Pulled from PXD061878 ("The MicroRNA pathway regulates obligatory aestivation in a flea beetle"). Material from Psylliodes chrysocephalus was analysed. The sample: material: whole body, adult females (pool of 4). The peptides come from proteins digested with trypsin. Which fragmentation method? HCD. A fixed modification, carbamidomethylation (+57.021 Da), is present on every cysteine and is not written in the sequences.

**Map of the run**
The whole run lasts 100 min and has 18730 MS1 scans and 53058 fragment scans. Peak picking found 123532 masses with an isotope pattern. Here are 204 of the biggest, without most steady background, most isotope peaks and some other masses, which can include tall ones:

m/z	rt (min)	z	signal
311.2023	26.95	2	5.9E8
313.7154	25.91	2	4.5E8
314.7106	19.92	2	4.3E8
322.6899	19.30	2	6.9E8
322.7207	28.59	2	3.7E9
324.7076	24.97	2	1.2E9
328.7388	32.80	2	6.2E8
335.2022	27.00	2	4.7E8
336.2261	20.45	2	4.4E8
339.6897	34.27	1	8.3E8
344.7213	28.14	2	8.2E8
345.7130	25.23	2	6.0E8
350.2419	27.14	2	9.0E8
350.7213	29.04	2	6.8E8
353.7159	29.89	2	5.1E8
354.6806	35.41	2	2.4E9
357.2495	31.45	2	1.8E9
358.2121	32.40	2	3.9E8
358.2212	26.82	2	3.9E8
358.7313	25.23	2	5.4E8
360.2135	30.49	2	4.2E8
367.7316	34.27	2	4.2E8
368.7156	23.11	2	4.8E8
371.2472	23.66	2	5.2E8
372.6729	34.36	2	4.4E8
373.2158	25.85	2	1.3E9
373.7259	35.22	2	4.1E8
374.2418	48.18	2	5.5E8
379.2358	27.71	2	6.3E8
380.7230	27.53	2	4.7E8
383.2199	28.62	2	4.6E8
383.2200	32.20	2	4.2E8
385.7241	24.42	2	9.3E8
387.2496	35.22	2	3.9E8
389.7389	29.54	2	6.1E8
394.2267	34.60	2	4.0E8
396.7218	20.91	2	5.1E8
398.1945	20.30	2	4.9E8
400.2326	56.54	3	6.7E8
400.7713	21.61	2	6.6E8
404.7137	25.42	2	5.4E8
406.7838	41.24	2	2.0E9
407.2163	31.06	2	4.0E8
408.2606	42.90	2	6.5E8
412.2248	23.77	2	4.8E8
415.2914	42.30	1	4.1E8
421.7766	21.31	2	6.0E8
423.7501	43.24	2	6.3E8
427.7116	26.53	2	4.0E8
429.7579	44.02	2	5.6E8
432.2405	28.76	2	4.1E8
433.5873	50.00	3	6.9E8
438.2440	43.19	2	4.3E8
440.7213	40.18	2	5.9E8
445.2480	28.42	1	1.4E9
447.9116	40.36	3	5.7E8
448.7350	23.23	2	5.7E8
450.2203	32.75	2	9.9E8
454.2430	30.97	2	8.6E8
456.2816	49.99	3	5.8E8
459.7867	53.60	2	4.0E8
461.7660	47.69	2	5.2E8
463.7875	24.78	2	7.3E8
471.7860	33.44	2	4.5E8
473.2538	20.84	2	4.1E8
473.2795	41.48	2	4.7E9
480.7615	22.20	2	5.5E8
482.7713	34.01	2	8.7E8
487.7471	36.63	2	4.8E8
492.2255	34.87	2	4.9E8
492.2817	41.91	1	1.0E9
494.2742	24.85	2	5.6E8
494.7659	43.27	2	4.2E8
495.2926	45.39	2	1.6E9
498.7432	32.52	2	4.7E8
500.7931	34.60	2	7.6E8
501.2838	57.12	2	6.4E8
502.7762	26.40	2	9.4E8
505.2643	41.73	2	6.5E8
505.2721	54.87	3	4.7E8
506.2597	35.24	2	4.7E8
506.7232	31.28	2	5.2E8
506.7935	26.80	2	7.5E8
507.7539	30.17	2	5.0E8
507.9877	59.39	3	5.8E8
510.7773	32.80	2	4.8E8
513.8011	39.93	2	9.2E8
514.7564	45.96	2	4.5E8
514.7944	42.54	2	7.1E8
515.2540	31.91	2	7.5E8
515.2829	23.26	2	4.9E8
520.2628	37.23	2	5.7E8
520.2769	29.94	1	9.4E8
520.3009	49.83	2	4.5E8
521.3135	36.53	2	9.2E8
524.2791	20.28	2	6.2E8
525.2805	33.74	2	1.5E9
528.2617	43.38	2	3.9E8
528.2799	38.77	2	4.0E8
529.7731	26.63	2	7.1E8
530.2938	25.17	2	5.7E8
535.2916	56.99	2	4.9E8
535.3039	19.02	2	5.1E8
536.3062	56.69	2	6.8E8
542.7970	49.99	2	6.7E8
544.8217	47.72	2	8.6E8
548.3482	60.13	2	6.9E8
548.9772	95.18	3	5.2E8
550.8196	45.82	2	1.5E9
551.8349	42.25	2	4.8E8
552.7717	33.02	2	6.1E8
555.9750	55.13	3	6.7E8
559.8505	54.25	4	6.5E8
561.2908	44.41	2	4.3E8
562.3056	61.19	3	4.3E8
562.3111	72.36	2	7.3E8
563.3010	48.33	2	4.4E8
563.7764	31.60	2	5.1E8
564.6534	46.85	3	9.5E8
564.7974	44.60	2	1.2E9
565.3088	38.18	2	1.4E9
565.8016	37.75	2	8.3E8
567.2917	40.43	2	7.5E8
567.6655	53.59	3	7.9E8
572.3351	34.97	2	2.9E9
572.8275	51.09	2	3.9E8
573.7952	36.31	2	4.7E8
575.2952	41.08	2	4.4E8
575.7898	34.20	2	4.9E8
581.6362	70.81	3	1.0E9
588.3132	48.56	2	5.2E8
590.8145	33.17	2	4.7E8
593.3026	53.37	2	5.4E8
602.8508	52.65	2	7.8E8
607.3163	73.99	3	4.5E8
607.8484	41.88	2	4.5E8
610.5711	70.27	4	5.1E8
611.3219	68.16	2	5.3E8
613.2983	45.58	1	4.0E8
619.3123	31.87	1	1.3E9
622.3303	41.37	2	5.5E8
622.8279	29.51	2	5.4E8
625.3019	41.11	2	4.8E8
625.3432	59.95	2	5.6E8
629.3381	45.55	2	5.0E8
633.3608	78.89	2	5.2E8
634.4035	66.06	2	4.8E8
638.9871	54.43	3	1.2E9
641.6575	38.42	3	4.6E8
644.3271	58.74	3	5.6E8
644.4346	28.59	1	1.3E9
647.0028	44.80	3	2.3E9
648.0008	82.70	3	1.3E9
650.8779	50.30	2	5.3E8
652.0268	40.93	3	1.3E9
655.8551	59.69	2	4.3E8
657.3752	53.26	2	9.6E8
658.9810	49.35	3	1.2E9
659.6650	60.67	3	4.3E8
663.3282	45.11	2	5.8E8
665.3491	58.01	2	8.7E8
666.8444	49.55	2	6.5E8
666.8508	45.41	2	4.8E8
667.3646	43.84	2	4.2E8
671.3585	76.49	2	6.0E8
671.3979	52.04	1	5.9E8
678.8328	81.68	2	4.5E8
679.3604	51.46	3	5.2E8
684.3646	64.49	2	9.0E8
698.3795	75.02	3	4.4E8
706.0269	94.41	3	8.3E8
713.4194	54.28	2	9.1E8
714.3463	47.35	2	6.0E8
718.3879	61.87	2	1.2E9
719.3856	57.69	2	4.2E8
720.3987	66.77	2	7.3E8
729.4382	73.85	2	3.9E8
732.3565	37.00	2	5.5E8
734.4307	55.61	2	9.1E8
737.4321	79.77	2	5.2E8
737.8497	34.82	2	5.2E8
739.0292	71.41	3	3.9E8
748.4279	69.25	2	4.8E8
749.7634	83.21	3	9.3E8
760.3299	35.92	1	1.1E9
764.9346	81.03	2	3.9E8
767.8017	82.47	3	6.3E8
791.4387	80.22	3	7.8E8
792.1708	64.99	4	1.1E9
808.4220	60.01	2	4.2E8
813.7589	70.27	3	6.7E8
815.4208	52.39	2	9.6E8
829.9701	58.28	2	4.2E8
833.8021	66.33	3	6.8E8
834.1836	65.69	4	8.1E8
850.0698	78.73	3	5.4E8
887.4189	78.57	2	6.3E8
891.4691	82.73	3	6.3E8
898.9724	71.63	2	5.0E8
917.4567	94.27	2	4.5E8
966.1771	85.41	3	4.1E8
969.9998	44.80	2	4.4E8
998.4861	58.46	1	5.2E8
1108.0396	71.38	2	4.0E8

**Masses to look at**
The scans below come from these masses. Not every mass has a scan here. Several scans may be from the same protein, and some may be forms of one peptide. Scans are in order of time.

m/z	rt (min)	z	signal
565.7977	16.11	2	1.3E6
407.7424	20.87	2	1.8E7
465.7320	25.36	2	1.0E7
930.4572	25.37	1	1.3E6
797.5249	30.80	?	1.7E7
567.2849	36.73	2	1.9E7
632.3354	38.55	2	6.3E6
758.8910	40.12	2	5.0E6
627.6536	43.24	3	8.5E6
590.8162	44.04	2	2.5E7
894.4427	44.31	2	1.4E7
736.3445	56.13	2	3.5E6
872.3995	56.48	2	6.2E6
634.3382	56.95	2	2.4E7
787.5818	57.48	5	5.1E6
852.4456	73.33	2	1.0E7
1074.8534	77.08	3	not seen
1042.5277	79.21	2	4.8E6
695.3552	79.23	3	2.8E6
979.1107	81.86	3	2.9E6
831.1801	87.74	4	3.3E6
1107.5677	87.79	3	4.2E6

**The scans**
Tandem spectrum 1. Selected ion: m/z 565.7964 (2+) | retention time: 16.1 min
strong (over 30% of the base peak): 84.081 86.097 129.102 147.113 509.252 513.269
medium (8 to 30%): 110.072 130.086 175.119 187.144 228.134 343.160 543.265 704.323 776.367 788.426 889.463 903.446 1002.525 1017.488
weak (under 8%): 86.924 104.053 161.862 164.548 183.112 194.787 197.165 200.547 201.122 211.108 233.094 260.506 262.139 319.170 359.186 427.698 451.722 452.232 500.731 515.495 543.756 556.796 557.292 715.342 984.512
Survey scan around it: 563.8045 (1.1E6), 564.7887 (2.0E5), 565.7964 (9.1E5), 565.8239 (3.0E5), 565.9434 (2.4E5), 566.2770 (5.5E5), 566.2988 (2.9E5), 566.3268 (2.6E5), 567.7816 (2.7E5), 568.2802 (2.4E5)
Ranked matches: {"INDFKPGPDK": "very high, 99%"}
From: Glucosamine-6-phosphate isomerase (PSYICH_LOCUS4717, A0A9P0CQ95)
Peaks accounted for: 84.081: Imm-K-17 | 86.097: Imm-L/I | 129.102: y1-18 | 130.086: y1-17 | 147.113: y1 | 211.108: b2-17 | 228.134: b2 | 262.139: y2 | 343.160: b3 | 359.186: y3 | 452.232: y8(2+) | 509.252: y9(2+) | 513.269: y5 | 556.796: precursor-18(2+) | 557.292: precursor-18(2+)+i | 788.426: y7 | 903.446: y8 | 1017.488: y9

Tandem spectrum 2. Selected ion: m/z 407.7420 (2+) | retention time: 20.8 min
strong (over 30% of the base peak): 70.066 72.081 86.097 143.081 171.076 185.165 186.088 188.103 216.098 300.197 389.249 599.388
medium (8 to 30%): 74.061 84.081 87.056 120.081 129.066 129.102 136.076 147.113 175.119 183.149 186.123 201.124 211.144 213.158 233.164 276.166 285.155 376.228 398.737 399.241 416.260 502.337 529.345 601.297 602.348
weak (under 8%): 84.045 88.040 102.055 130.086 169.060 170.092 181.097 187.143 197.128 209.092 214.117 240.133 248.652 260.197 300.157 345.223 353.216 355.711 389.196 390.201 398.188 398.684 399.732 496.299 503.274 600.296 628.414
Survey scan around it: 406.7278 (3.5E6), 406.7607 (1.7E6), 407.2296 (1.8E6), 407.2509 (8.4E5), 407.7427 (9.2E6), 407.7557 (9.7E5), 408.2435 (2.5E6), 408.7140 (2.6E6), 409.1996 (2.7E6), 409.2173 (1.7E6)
Ranked matches: {"NTPLLTR": "moderate, 75%", "something unlisted": "very low, 25%"}
From: Uncharacterized protein (PSYICH_LOCUS15751, A0A9P0GH83), if the peptide is right
Peaks accounted for: 70.066: Imm-P | 74.061: Imm-T | 86.097: Imm-L/I | 87.056: a1 | 175.119: y1 | 183.149: internal-PL-28 | 188.103: a2 | 211.144: internal-PL | 216.098: b2 | 276.166: y2 | 285.155: a3 | 300.197: y5(2+) | 389.249: y3 | 398.737: precursor-18(2+) | 502.337: y4 | 599.388: y5

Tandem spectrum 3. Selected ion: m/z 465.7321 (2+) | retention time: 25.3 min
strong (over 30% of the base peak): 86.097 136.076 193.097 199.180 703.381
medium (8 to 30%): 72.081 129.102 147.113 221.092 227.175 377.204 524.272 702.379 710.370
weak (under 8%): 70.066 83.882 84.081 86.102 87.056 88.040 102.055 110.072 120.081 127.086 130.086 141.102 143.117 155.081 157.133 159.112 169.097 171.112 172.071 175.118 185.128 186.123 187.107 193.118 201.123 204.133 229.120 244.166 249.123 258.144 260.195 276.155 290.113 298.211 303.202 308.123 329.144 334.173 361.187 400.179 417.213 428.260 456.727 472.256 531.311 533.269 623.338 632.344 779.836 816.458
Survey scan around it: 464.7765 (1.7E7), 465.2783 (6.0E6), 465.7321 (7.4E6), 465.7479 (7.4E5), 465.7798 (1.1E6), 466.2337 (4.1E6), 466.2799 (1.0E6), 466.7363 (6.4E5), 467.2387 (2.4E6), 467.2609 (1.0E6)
Ranked matches: {"GYSVFTEK": "very high, 99%"}
From: Uncharacterized protein (PSYICH_LOCUS15751, A0A9P0GH83)
Peaks accounted for: 72.081: Imm-V | 84.081: Imm-K-17 | 102.055: Imm-E | 120.081: Imm-F | 129.102: y1-18 | 130.086: y1-17 | 136.076: Imm-Y | 147.113: y1 | 159.112: internal-SV-28 | 169.097: internal-SV-18 | 187.107: internal-SV | 193.097: a2 | 221.092: b2 | 249.123: internal-FT | 258.144: y2-18 | 276.155: y2 | 290.113: b3-18 | 308.123: b3 | 377.204: y3 | 456.727: precursor-18(2+) | 524.272: y4 | 623.338: y5 | 710.370: y6

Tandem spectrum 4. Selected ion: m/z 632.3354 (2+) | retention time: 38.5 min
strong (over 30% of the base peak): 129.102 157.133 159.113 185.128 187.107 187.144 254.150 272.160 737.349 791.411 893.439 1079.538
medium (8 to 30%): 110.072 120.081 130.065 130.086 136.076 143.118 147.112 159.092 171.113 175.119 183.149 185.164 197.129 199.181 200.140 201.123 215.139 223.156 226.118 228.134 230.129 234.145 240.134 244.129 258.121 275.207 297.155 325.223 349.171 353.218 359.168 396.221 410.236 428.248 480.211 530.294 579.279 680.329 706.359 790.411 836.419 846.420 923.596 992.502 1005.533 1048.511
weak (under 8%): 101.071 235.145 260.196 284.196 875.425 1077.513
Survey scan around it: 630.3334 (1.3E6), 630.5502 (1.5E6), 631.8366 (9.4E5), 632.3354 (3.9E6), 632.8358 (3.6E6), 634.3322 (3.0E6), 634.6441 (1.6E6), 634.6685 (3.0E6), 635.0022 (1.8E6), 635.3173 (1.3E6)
Ranked matches: {"ALSVGVGTVMDSK": "very high, 99%"}
From: Glucosamine-6-phosphate isomerase (PSYICH_LOCUS4717, A0A9P0CQ95)
Peaks accounted for: 129.102: y1-18 | 130.086: y1-17 | 147.112: y1 | 157.133: a2 | 159.113: internal-SV-28 | 185.128: b2 | 187.107: internal-SV | 201.123: internal-LS | 226.118: internal-SVG-18 | 234.145: y2 | 244.129: internal-SVG | 254.150: b3-18 | 272.160: b3 | 349.171: y3 | 353.218: b4-18 | 410.236: b5-18 | 428.248: b5 | 480.211: y4 | 579.279: y5 | 680.329: y6 | 737.349: y7 | 836.419: y8 | 875.425: y9-18 | 893.439: y9 | 992.502: y10 | 1079.538: y11

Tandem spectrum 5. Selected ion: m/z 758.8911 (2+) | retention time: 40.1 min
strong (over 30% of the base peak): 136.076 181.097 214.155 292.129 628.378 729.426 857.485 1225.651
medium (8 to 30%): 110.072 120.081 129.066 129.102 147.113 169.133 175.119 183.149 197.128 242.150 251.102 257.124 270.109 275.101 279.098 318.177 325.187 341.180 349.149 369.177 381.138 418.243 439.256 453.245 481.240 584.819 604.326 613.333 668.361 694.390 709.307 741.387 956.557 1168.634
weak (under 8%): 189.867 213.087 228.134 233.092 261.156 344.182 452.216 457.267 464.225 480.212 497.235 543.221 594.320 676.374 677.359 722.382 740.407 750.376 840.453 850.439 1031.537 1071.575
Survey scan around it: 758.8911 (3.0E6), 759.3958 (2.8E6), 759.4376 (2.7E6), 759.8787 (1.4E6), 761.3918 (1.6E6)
Ranked matches: {"YQGPDVQTPLGSVR": "very high, 99%"}
From: Carboxylic ester hydrolase (PSYICH_LOCUS1769, A0A9P0CE28)
Peaks accounted for: 136.076: Imm-Y | 175.119: y1 | 213.087: internal-PD | 228.134: internal-VQ | 270.109: internal-GPD | 275.101: b2-17 | 292.129: b2 | 349.149: b3 | 369.177: internal-GPDV | 418.243: y4 | 543.221: b5-18 | 584.819: y11(2+) | 604.326: y12-18(2+) | 613.333: y12(2+) | 628.378: y6 | 668.361: y13-18(2+) | 677.359: y13(2+) | 729.426: y7 | 750.376: precursor-17(2+) | 840.453: y8-17 | 857.485: y8 | 956.557: y9 | 1071.575: y10 | 1168.634: y11 | 1225.651: y12

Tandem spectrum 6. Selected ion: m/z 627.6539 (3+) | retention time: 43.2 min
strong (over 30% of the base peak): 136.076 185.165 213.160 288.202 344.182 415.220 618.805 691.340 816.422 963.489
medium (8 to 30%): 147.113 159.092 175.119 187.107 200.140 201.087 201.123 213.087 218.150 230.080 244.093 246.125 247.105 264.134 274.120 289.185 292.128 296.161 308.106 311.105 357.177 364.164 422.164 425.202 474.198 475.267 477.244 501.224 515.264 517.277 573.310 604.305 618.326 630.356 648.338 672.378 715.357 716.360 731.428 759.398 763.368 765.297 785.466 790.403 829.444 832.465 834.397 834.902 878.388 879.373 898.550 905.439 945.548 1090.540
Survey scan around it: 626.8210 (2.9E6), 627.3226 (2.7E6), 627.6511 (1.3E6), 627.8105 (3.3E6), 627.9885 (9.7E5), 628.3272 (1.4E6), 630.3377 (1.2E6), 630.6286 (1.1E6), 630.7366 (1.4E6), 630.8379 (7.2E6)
Ranked matches: {"LVIKEDYNDVSEWAAK picked at isotope +1": "very high, 99%"}
From: Glucosamine-6-phosphate isomerase (PSYICH_LOCUS4717, A0A9P0CQ95)
Peaks accounted for: 136.076: Imm-Y | 147.113: y1 | 159.092: Imm-W | 185.165: a2 | 200.140: y2-18 | 201.123: y2-17 | 213.160: b2 | 218.150: y2 | 289.185: y3 | 474.198: internal-SEWA | 475.267: y4 | 604.305: y5 | 691.340: y6 | 790.403: y7 | 834.397: y14(2+) | 834.902: y14(2+)+i | 905.439: y8 | 1090.540: b9

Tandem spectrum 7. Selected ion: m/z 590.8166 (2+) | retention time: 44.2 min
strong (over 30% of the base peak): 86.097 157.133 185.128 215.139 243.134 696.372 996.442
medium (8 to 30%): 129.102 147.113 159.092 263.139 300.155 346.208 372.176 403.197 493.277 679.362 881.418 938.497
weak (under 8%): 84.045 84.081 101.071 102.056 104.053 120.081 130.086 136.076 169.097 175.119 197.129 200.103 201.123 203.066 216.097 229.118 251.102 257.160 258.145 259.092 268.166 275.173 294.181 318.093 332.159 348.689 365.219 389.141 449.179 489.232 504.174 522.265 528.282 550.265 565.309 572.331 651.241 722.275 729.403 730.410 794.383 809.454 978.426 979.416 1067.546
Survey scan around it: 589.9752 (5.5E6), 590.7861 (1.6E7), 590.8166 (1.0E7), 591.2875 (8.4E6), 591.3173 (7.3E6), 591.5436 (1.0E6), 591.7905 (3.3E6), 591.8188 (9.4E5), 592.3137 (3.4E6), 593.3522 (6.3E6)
Ranked matches: {"IEEIPAYAFK": "very high, 99%"}
From: Uncharacterized protein (PSYICH_LOCUS15751, A0A9P0GH83)
Peaks accounted for: 84.045: Imm-E-18 | 84.081: Imm-K-17 | 86.097: Imm-L/I | 102.056: Imm-E | 120.081: Imm-F | 129.102: y1-18 | 130.086: y1-17 | 136.076: Imm-Y | 147.113: y1 | 169.097: internal-PA | 215.139: a2 | 243.134: b2 | 259.092: internal-EE | 294.181: y2 | 332.159: internal-PAY | 348.689: y6(2+) | 365.219: y3 | 372.176: b3 | 403.197: internal-PAYA | 528.282: y4 | 550.265: internal-PAYAF | 696.372: y6 | 809.454: y7 | 938.497: y8 | 1067.546: y9
Likely interfering peptide: ALDSDWFAQK, charge 2, m/z 590.79; its peaks: 185.128: b2 | 275.173: y2 | 300.155: b3 | 346.208: y3 | 493.277: y4 | 794.383: y6 | 881.418: y7 | 996.442: y8

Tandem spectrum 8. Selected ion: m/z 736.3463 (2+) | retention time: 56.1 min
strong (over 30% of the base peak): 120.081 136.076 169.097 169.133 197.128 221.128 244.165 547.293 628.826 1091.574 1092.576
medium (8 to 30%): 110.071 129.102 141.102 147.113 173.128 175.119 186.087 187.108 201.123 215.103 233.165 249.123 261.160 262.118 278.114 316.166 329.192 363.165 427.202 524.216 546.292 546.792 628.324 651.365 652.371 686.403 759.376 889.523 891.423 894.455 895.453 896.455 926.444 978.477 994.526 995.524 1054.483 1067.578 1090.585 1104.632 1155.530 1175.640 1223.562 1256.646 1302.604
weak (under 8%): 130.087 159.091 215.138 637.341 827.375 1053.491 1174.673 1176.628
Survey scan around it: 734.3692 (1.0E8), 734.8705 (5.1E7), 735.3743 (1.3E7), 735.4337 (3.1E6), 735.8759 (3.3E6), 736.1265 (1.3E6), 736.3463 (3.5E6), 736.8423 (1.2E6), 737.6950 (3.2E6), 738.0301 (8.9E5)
Ranked matches: {"TFNMDEYVDIPK": "high, 90%"}
From: Glucosamine-6-phosphate isomerase (PSYICH_LOCUS4717, A0A9P0CQ95)
Peaks accounted for: 120.081: Imm-F | 129.102: y1-18 | 130.087: y1-17 | 136.076: Imm-Y | 147.113: y1 | 221.128: a2 | 244.165: y2 | 249.123: b2 | 363.165: b3 | 978.477: y8 | 1223.562: y10

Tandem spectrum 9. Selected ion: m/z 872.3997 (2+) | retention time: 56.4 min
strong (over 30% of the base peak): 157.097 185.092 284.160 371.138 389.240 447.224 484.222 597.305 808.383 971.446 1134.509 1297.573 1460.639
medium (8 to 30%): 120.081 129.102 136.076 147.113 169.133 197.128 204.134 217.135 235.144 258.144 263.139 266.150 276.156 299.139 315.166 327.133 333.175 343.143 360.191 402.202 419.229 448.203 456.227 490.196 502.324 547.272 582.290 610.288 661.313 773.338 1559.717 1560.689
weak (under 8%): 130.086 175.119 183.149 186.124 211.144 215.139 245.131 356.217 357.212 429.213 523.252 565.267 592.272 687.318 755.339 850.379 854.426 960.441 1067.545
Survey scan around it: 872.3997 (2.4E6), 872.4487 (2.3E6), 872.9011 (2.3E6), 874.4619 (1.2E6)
Ranked matches: {"SPVYYYYFNVDEGK": "very high, 99%"}
From: Carboxylic ester hydrolase (PSYICH_LOCUS1769, A0A9P0CE28)
Peaks accounted for: 120.081: Imm-F | 129.102: y1-18 | 130.086: y1-17 | 136.076: Imm-Y | 147.113: y1 | 157.097: a2 | 169.133: internal-PV-28 | 185.092: b2 | 186.124: y2-18 | 197.128: internal-PV | 204.134: y2 | 235.144: internal-VY-28 | 263.139: internal-VY | 266.150: b3-18 | 284.160: b3 | 299.139: internal-YY-28 | 315.166: y3-18 | 327.133: internal-YY | 333.175: y3 | 360.191: internal-PVY | 419.229: a4 | 429.213: b4-18 | 447.224: b4 | 448.203: y4 | 490.196: internal-YYY | 523.252: internal-PVYY | 547.272: y5 | 582.290: a5 | 592.272: b5-18 | 610.288: b5 | 661.313: y6 | 755.339: b6-18 | 808.383: y7 | 971.446: y8 | 1134.509: y9 | 1297.573: y10 | 1460.639: y11 | 1559.717: y12

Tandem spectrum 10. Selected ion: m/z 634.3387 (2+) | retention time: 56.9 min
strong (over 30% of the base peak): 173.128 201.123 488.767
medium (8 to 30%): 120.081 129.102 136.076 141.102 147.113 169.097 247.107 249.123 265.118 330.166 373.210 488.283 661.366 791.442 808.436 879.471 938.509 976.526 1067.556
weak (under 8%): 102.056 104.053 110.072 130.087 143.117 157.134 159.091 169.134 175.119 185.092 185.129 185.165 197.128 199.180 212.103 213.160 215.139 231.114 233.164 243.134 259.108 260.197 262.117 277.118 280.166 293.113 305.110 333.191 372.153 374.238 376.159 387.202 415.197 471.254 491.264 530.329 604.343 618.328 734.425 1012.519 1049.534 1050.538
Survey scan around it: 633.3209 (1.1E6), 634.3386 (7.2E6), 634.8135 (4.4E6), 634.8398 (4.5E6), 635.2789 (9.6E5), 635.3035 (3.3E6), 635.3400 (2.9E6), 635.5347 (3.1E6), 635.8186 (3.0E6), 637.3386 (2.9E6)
Ranked matches: {"SIEFGVFNNLK": "very high, 99%"}
From: Uncharacterized protein (PSYICH_LOCUS15751, A0A9P0GH83)
Peaks accounted for: 102.056: Imm-E | 120.081: Imm-F | 129.102: y1-18 | 130.087: y1-17 | 147.113: y1 | 173.128: a2 | 201.123: b2 | 215.139: internal-IE-28 | 243.134: internal-IE | 249.123: internal-EF-28 | 259.108: internal-EF-18 | 260.197: y2 | 262.117: internal-FN | 277.118: internal-EF | 330.166: b3 | 374.238: y3 | 376.159: internal-FNN | 471.254: y4-17 | 488.283: y4 | 618.328: y5-17 | 734.425: y6 | 791.442: y7 | 938.509: y8 | 1049.534: y9-18 | 1050.538: y9-18+i | 1067.556: y9

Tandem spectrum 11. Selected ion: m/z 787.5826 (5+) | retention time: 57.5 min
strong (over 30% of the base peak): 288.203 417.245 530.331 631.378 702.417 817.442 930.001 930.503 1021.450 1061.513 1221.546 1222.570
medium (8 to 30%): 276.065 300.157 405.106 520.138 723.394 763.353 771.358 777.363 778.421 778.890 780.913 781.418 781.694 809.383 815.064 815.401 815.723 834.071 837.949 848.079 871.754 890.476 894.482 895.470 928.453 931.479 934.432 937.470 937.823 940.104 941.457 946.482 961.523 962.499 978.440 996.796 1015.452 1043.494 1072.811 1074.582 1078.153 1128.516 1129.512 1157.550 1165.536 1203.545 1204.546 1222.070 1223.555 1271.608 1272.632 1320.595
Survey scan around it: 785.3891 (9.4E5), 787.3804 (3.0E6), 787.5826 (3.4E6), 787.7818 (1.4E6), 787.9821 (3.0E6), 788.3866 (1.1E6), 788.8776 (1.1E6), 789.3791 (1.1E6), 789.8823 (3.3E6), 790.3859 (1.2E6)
Ranked matches: {"AVEEGINHMWTVSAFQQHPHTVIVCDEDATLELR picked at isotope +1": "high, 85%", "something unlisted": "very low, 15%"}
From: Glucosamine-6-phosphate isomerase (PSYICH_LOCUS4717, A0A9P0CQ95)
Peaks accounted for: 276.065: internal-CD | 288.203: y2 | 300.157: b3 | 405.106: internal-CDE | 417.245: y3 | 520.138: internal-CDED | 530.331: y4 | 631.378: y5 | 702.417: y6 | 763.353: b14(2+) | 817.442: y7 | 834.071: b22(3+) | 871.754: b23(3+) | 946.482: y8 | 1043.494: y9-18 | 1061.513: y9 | 1203.545: y10-18 | 1204.546: y10-18+i | 1221.546: y10 | 1320.595: y11

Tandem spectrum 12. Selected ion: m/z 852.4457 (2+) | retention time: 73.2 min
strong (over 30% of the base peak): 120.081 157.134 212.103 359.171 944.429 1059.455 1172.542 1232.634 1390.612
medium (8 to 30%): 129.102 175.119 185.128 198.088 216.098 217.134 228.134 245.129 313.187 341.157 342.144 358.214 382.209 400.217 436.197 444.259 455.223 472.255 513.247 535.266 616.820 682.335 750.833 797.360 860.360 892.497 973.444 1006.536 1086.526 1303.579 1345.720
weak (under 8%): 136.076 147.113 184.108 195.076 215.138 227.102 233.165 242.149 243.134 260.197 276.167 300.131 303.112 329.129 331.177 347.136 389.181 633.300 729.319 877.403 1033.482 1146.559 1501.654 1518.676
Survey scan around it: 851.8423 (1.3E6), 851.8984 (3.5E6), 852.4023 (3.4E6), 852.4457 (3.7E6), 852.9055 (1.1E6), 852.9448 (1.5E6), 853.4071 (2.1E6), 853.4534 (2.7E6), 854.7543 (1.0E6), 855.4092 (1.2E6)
Ranked matches: {"NPFLPENPYQMLLK": "very high, 99%"}
From: Carboxylic ester hydrolase (PSYICH_LOCUS1769, A0A9P0CE28)
Peaks accounted for: 120.081: Imm-F | 129.102: y1-18 | 136.076: Imm-Y | 147.113: y1 | 184.108: a2 | 195.076: b2-17 | 212.103: b2 | 217.134: internal-PF-28 | 227.102: internal-PE | 245.129: internal-PF | 260.197: y2 | 331.177: a3 | 341.157: b3-18 | 342.144: b3-17 | 358.214: internal-PFL | 359.171: b3 | 389.181: internal-PYQ | 444.259: a4 | 472.255: b4 | 616.820: y10(2+) | 729.319: internal-PENPYQ | 892.497: y7 | 1006.536: y8 | 1232.634: y10 | 1345.720: y11
Likely interfering peptide: AIQSMLDFDFVCTR, charge 2, m/z 851.90; its peaks: 175.119: y1 | 185.128: b2 | 276.167: y2 | 313.187: b3 | 400.217: b4 | 436.197: y3 | 535.266: y4 | 682.335: y5 | 797.360: y6 | 944.429: y7 | 1059.455: y8 | 1172.542: y9 | 1303.579: y10 | 1390.612: y11 | 1518.676: y12

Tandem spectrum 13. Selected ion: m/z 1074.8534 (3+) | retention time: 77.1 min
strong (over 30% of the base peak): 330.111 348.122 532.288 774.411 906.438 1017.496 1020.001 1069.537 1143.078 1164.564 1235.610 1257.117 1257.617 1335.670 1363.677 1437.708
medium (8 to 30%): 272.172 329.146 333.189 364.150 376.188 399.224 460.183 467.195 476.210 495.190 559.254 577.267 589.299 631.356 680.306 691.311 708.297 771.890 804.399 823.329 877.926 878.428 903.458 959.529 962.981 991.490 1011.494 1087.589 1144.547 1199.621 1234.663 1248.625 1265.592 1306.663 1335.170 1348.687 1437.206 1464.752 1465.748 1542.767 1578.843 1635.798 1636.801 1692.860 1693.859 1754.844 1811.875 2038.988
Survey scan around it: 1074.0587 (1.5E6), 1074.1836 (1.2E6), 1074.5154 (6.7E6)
Ranked matches: {"MSEFGGVDLFVGGIGPDGHIAFNEPGSSLASR picked at isotope +2": "very high, 99%"}
From: Glucosamine-6-phosphate isomerase (PSYICH_LOCUS4717, A0A9P0CQ95)
Peaks accounted for: 329.146: internal-GGVD | 330.111: b3-18 | 333.189: y3 | 348.122: b3 | 364.150: internal-SEF | 376.188: internal-DLF | 467.195: a4 | 495.190: b4 | 680.306: a7 | 708.297: b7 | 771.890: y15(2+) | 774.411: y8 | 823.329: b8 | 877.926: y17(2+) | 878.428: y17(2+)+i | 903.458: y9 | 906.438: y18(2+) | 962.981: y19(2+) | 991.490: y20(2+) | 1011.494: y21-17(2+) | 1017.496: y10 | 1020.001: y21(2+) | 1069.537: y22(2+) | 1143.078: y23(2+) | 1164.564: y11 | 1199.621: y24(2+) | 1235.610: y12 | 1257.117: y25(2+) | 1257.617: y25(2+)+i | 1306.663: y26(2+) | 1335.170: y27(2+) | 1335.670: y27(2+)+i | 1348.687: y13 | 1363.677: y28(2+) | 1437.206: y29(2+) | 1437.708: y29(2+)+i | 1542.767: y15 | 1754.844: y17 | 1811.875: y18 | 2038.988: y21

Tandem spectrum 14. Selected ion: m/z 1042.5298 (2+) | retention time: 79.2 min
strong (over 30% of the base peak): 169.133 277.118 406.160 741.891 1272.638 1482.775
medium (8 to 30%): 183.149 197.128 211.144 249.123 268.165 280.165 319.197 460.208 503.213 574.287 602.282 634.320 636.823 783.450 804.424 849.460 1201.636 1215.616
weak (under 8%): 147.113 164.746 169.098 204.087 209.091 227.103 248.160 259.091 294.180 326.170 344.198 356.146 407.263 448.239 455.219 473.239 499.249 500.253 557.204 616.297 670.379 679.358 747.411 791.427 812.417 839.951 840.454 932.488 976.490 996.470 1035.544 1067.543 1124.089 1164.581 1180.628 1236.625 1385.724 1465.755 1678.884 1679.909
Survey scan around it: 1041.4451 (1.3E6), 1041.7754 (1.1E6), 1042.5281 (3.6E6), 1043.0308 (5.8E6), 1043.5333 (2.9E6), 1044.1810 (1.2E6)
Ranked matches: {"FEEPVPIGPWQGIWEATK": "very high, 99%"}
From: Carboxylic ester hydrolase (PSYICH_LOCUS1769, A0A9P0CE28)
Peaks accounted for: 147.113: y1 | 169.133: internal-PV-28 | 183.149: internal-PI-28 | 197.128: internal-PV | 209.091: internal-EP-18 | 211.144: internal-PI | 227.103: internal-EP | 248.160: y2 | 249.123: a2 | 259.091: internal-EE | 268.165: internal-PIG | 277.118: b2 | 294.180: internal-PVP | 319.197: y3 | 326.170: internal-EPV | 356.146: internal-EEP | 406.160: b3 | 407.263: internal-PVPI | 448.239: y4 | 500.253: internal-IWEA | 503.213: b4 | 574.287: a5 | 602.282: b5 | 634.320: y5 | 636.823: y11(2+) | 679.358: internal-PIGPWQ | 741.891: y13(2+) | 747.411: y6 | 791.427: y14(2+) | 804.424: y7 | 812.417: b7 | 839.951: y15(2+) | 840.454: y15(2+)+i | 932.488: y8 | 1215.616: y10 | 1272.638: y11 | 1385.724: y12 | 1465.755: y13-17 | 1482.775: y13 | 1678.884: y15

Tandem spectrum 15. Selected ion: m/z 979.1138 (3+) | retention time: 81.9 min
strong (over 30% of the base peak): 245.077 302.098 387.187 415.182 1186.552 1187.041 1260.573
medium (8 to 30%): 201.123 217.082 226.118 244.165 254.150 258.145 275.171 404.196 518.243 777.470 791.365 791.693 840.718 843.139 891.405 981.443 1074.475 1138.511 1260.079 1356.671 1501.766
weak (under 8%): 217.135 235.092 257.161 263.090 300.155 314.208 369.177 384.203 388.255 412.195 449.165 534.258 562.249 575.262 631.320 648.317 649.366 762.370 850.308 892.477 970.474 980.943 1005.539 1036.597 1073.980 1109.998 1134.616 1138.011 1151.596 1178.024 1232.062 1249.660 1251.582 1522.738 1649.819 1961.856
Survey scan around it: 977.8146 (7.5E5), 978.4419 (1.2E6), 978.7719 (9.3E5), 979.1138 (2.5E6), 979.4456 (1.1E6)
Ranked matches: {"DEGIFPGAWYCDSWDEIDKNFIQK picked at isotope +2": "very high, 99%"}
From: Carboxylic ester hydrolase (PSYICH_LOCUS1769, A0A9P0CE28)
Peaks accounted for: 217.082: a2 | 226.118: internal-PGA | 245.077: b2 | 257.161: y2-18 | 258.145: y2-17 | 275.171: y2 | 300.155: internal-EGI | 302.098: b3 | 387.187: a4 | 388.255: y3 | 412.195: internal-PGAW | 415.182: b4 | 534.258: a5 | 562.249: b5 | 575.262: internal-PGAWY | 649.366: y5 | 777.470: y6 | 980.943: y15(2+) | 981.443: y15(2+)+i | 1073.980: y16(2+) | 1074.475: y16(2+)+i | 1134.616: y9 | 1138.011: y18(2+) | 1138.511: y18(2+)+i | 1178.024: y19-17(2+) | 1260.079: y20(2+) | 1260.573: y20(2+)+i | 1522.738: y12

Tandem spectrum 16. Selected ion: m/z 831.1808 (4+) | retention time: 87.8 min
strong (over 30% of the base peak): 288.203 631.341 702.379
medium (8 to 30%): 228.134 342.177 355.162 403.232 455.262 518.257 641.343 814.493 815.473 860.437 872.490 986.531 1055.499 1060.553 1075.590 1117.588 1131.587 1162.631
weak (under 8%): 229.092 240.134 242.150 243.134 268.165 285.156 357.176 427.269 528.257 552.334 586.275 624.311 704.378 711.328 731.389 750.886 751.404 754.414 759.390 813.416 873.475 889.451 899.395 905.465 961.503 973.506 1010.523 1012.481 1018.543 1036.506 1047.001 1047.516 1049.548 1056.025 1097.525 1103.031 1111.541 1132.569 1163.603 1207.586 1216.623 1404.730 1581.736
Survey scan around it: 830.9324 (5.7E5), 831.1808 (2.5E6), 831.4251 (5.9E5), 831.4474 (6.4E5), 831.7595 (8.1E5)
Ranked matches: {"INNLWLDNNLLQEFHEDLLNGIAIDDLR picked at isotope +1": "high, 95%"}
From: Uncharacterized protein (PSYICH_LOCUS15751, A0A9P0GH83)
Peaks accounted for: 228.134: b2 | 229.092: internal-NN | 242.150: internal-LQ | 285.156: internal-LNG | 288.203: y2 | 342.177: b3 | 403.232: y3 | 427.269: a4 | 455.262: b4 | 518.257: y4 | 528.257: internal-NNLW | 624.311: b5-17 | 631.341: y5 | 641.343: b5 | 702.379: y6 | 754.414: b6 | 815.473: y7 | 872.490: y8 | 986.531: y9 | 1047.516: y18-17(2+) | 1056.025: y18(2+) | 1097.525: b9 | 1103.031: b18-17(2+) | 1111.541: b18(2+)

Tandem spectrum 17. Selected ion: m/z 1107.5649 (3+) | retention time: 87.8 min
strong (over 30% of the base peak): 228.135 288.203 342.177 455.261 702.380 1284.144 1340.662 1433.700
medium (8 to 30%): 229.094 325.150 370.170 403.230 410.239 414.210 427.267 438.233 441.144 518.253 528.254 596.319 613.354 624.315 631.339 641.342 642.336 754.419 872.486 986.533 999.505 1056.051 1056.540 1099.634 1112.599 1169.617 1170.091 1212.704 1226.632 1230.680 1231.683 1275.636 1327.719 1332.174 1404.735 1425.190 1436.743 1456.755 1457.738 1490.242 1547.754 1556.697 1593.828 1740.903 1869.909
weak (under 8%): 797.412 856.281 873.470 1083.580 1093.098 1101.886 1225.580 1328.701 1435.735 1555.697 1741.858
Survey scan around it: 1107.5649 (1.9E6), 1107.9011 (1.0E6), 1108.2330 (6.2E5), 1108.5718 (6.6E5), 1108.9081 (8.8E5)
Ranked matches: {"INNLWLDNNLLQEFHEDLLNGIAIDDLR": "very high, 99%"}
From: Uncharacterized protein (PSYICH_LOCUS15751, A0A9P0GH83)
Peaks accounted for: 228.135: b2 | 229.094: internal-NN | 288.203: y2 | 325.150: b3-17 | 342.177: b3 | 403.230: y3 | 427.267: a4 | 438.233: b4-17 | 455.261: b4 | 518.253: y4 | 528.254: internal-NNLW | 624.315: b5-17 | 631.339: y5 | 641.342: b5 | 702.380: y6 | 754.419: b6 | 797.412: y14(2+) | 872.486: y8 | 986.533: y9 | 999.505: y17(2+) | 1056.051: y18(2+) | 1101.886: precursor-17(3+) | 1112.599: y19(2+) | 1169.617: y20(2+) | 1212.704: y11 | 1226.632: y21(2+) | 1275.636: y22-17(2+) | 1284.144: y22(2+) | 1327.719: y12 | 1332.174: y23-17(2+) | 1340.662: y23(2+) | 1425.190: y24-17(2+) | 1433.700: y24(2+) | 1456.755: y13 | 1490.242: y25(2+) | 1593.828: y14 | 1740.903: y15 | 1869.909: y16

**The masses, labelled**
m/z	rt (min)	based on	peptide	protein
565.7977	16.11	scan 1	INDFKPGPDK	Glucosamine-6-phosphate isomerase (A0A9P0CQ95)
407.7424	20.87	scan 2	NTPLLTR (uncertain)	Uncharacterized protein (A0A9P0GH83), if the peptide is right
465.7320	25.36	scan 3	GYSVFTEK	Uncharacterized protein (A0A9P0GH83)
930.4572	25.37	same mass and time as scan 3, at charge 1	GYSVFTEK	Uncharacterized protein (A0A9P0GH83)
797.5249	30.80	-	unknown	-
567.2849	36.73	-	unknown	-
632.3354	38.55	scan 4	ALSVGVGTVMDSK	Glucosamine-6-phosphate isomerase (A0A9P0CQ95)
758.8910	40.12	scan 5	YQGPDVQTPLGSVR	Carboxylic ester hydrolase (A0A9P0CE28)
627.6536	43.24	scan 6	LVIKEDYNDVSEWAAK picked at isotope +1	Glucosamine-6-phosphate isomerase (A0A9P0CQ95)
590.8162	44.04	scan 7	IEEIPAYAFK	Uncharacterized protein (A0A9P0GH83)
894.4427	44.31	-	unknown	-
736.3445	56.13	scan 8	TFNMDEYVDIPK	Glucosamine-6-phosphate isomerase (A0A9P0CQ95)
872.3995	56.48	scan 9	SPVYYYYFNVDEGK	Carboxylic ester hydrolase (A0A9P0CE28)
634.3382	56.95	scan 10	SIEFGVFNNLK	Uncharacterized protein (A0A9P0GH83)
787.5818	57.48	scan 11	AVEEGINHMWTVSAFQQHPHTVIVCDEDATLELR picked at isotope +1	Glucosamine-6-phosphate isomerase (A0A9P0CQ95)
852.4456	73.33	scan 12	NPFLPENPYQMLLK	Carboxylic ester hydrolase (A0A9P0CE28)
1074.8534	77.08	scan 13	MSEFGGVDLFVGGIGPDGHIAFNEPGSSLASR picked at isotope +2	Glucosamine-6-phosphate isomerase (A0A9P0CQ95)
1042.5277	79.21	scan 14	FEEPVPIGPWQGIWEATK	Carboxylic ester hydrolase (A0A9P0CE28)
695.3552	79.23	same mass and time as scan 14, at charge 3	FEEPVPIGPWQGIWEATK	Carboxylic ester hydrolase (A0A9P0CE28)
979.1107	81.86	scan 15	DEGIFPGAWYCDSWDEIDKNFIQK picked at isotope +2	Carboxylic ester hydrolase (A0A9P0CE28)
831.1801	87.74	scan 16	INNLWLDNNLLQEFHEDLLNGIAIDDLR picked at isotope +1	Uncharacterized protein (A0A9P0GH83)
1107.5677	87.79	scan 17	INNLWLDNNLLQEFHEDLLNGIAIDDLR	Uncharacterized protein (A0A9P0GH83)

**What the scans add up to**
- Scans 1, 4, 6, 8, 11 and 13: 6 peptides of Glucosamine-6-phosphate isomerase (PSYICH_LOCUS4717, A0A9P0CQ95). These scans cover residues 3-18, 24-33, 68-79, 125-156, 185-197 and 215-248 of its 286 residues.
- Scans 3, 7, 10, 16 and 17: 4 peptides of Uncharacterized protein (PSYICH_LOCUS15751, A0A9P0GH83). These scans cover residues 45-52, 132-142, 201-210 and 248-275 of its 378 residues. Scan 2 may belong here too.
- Scans 5, 9, 12, 14 and 15: 5 peptides of Carboxylic ester hydrolase (PSYICH_LOCUS1769, A0A9P0CE28). These scans cover residues 17-30, 60-77, 302-315, 330-353 and 421-434 of its 548 residues.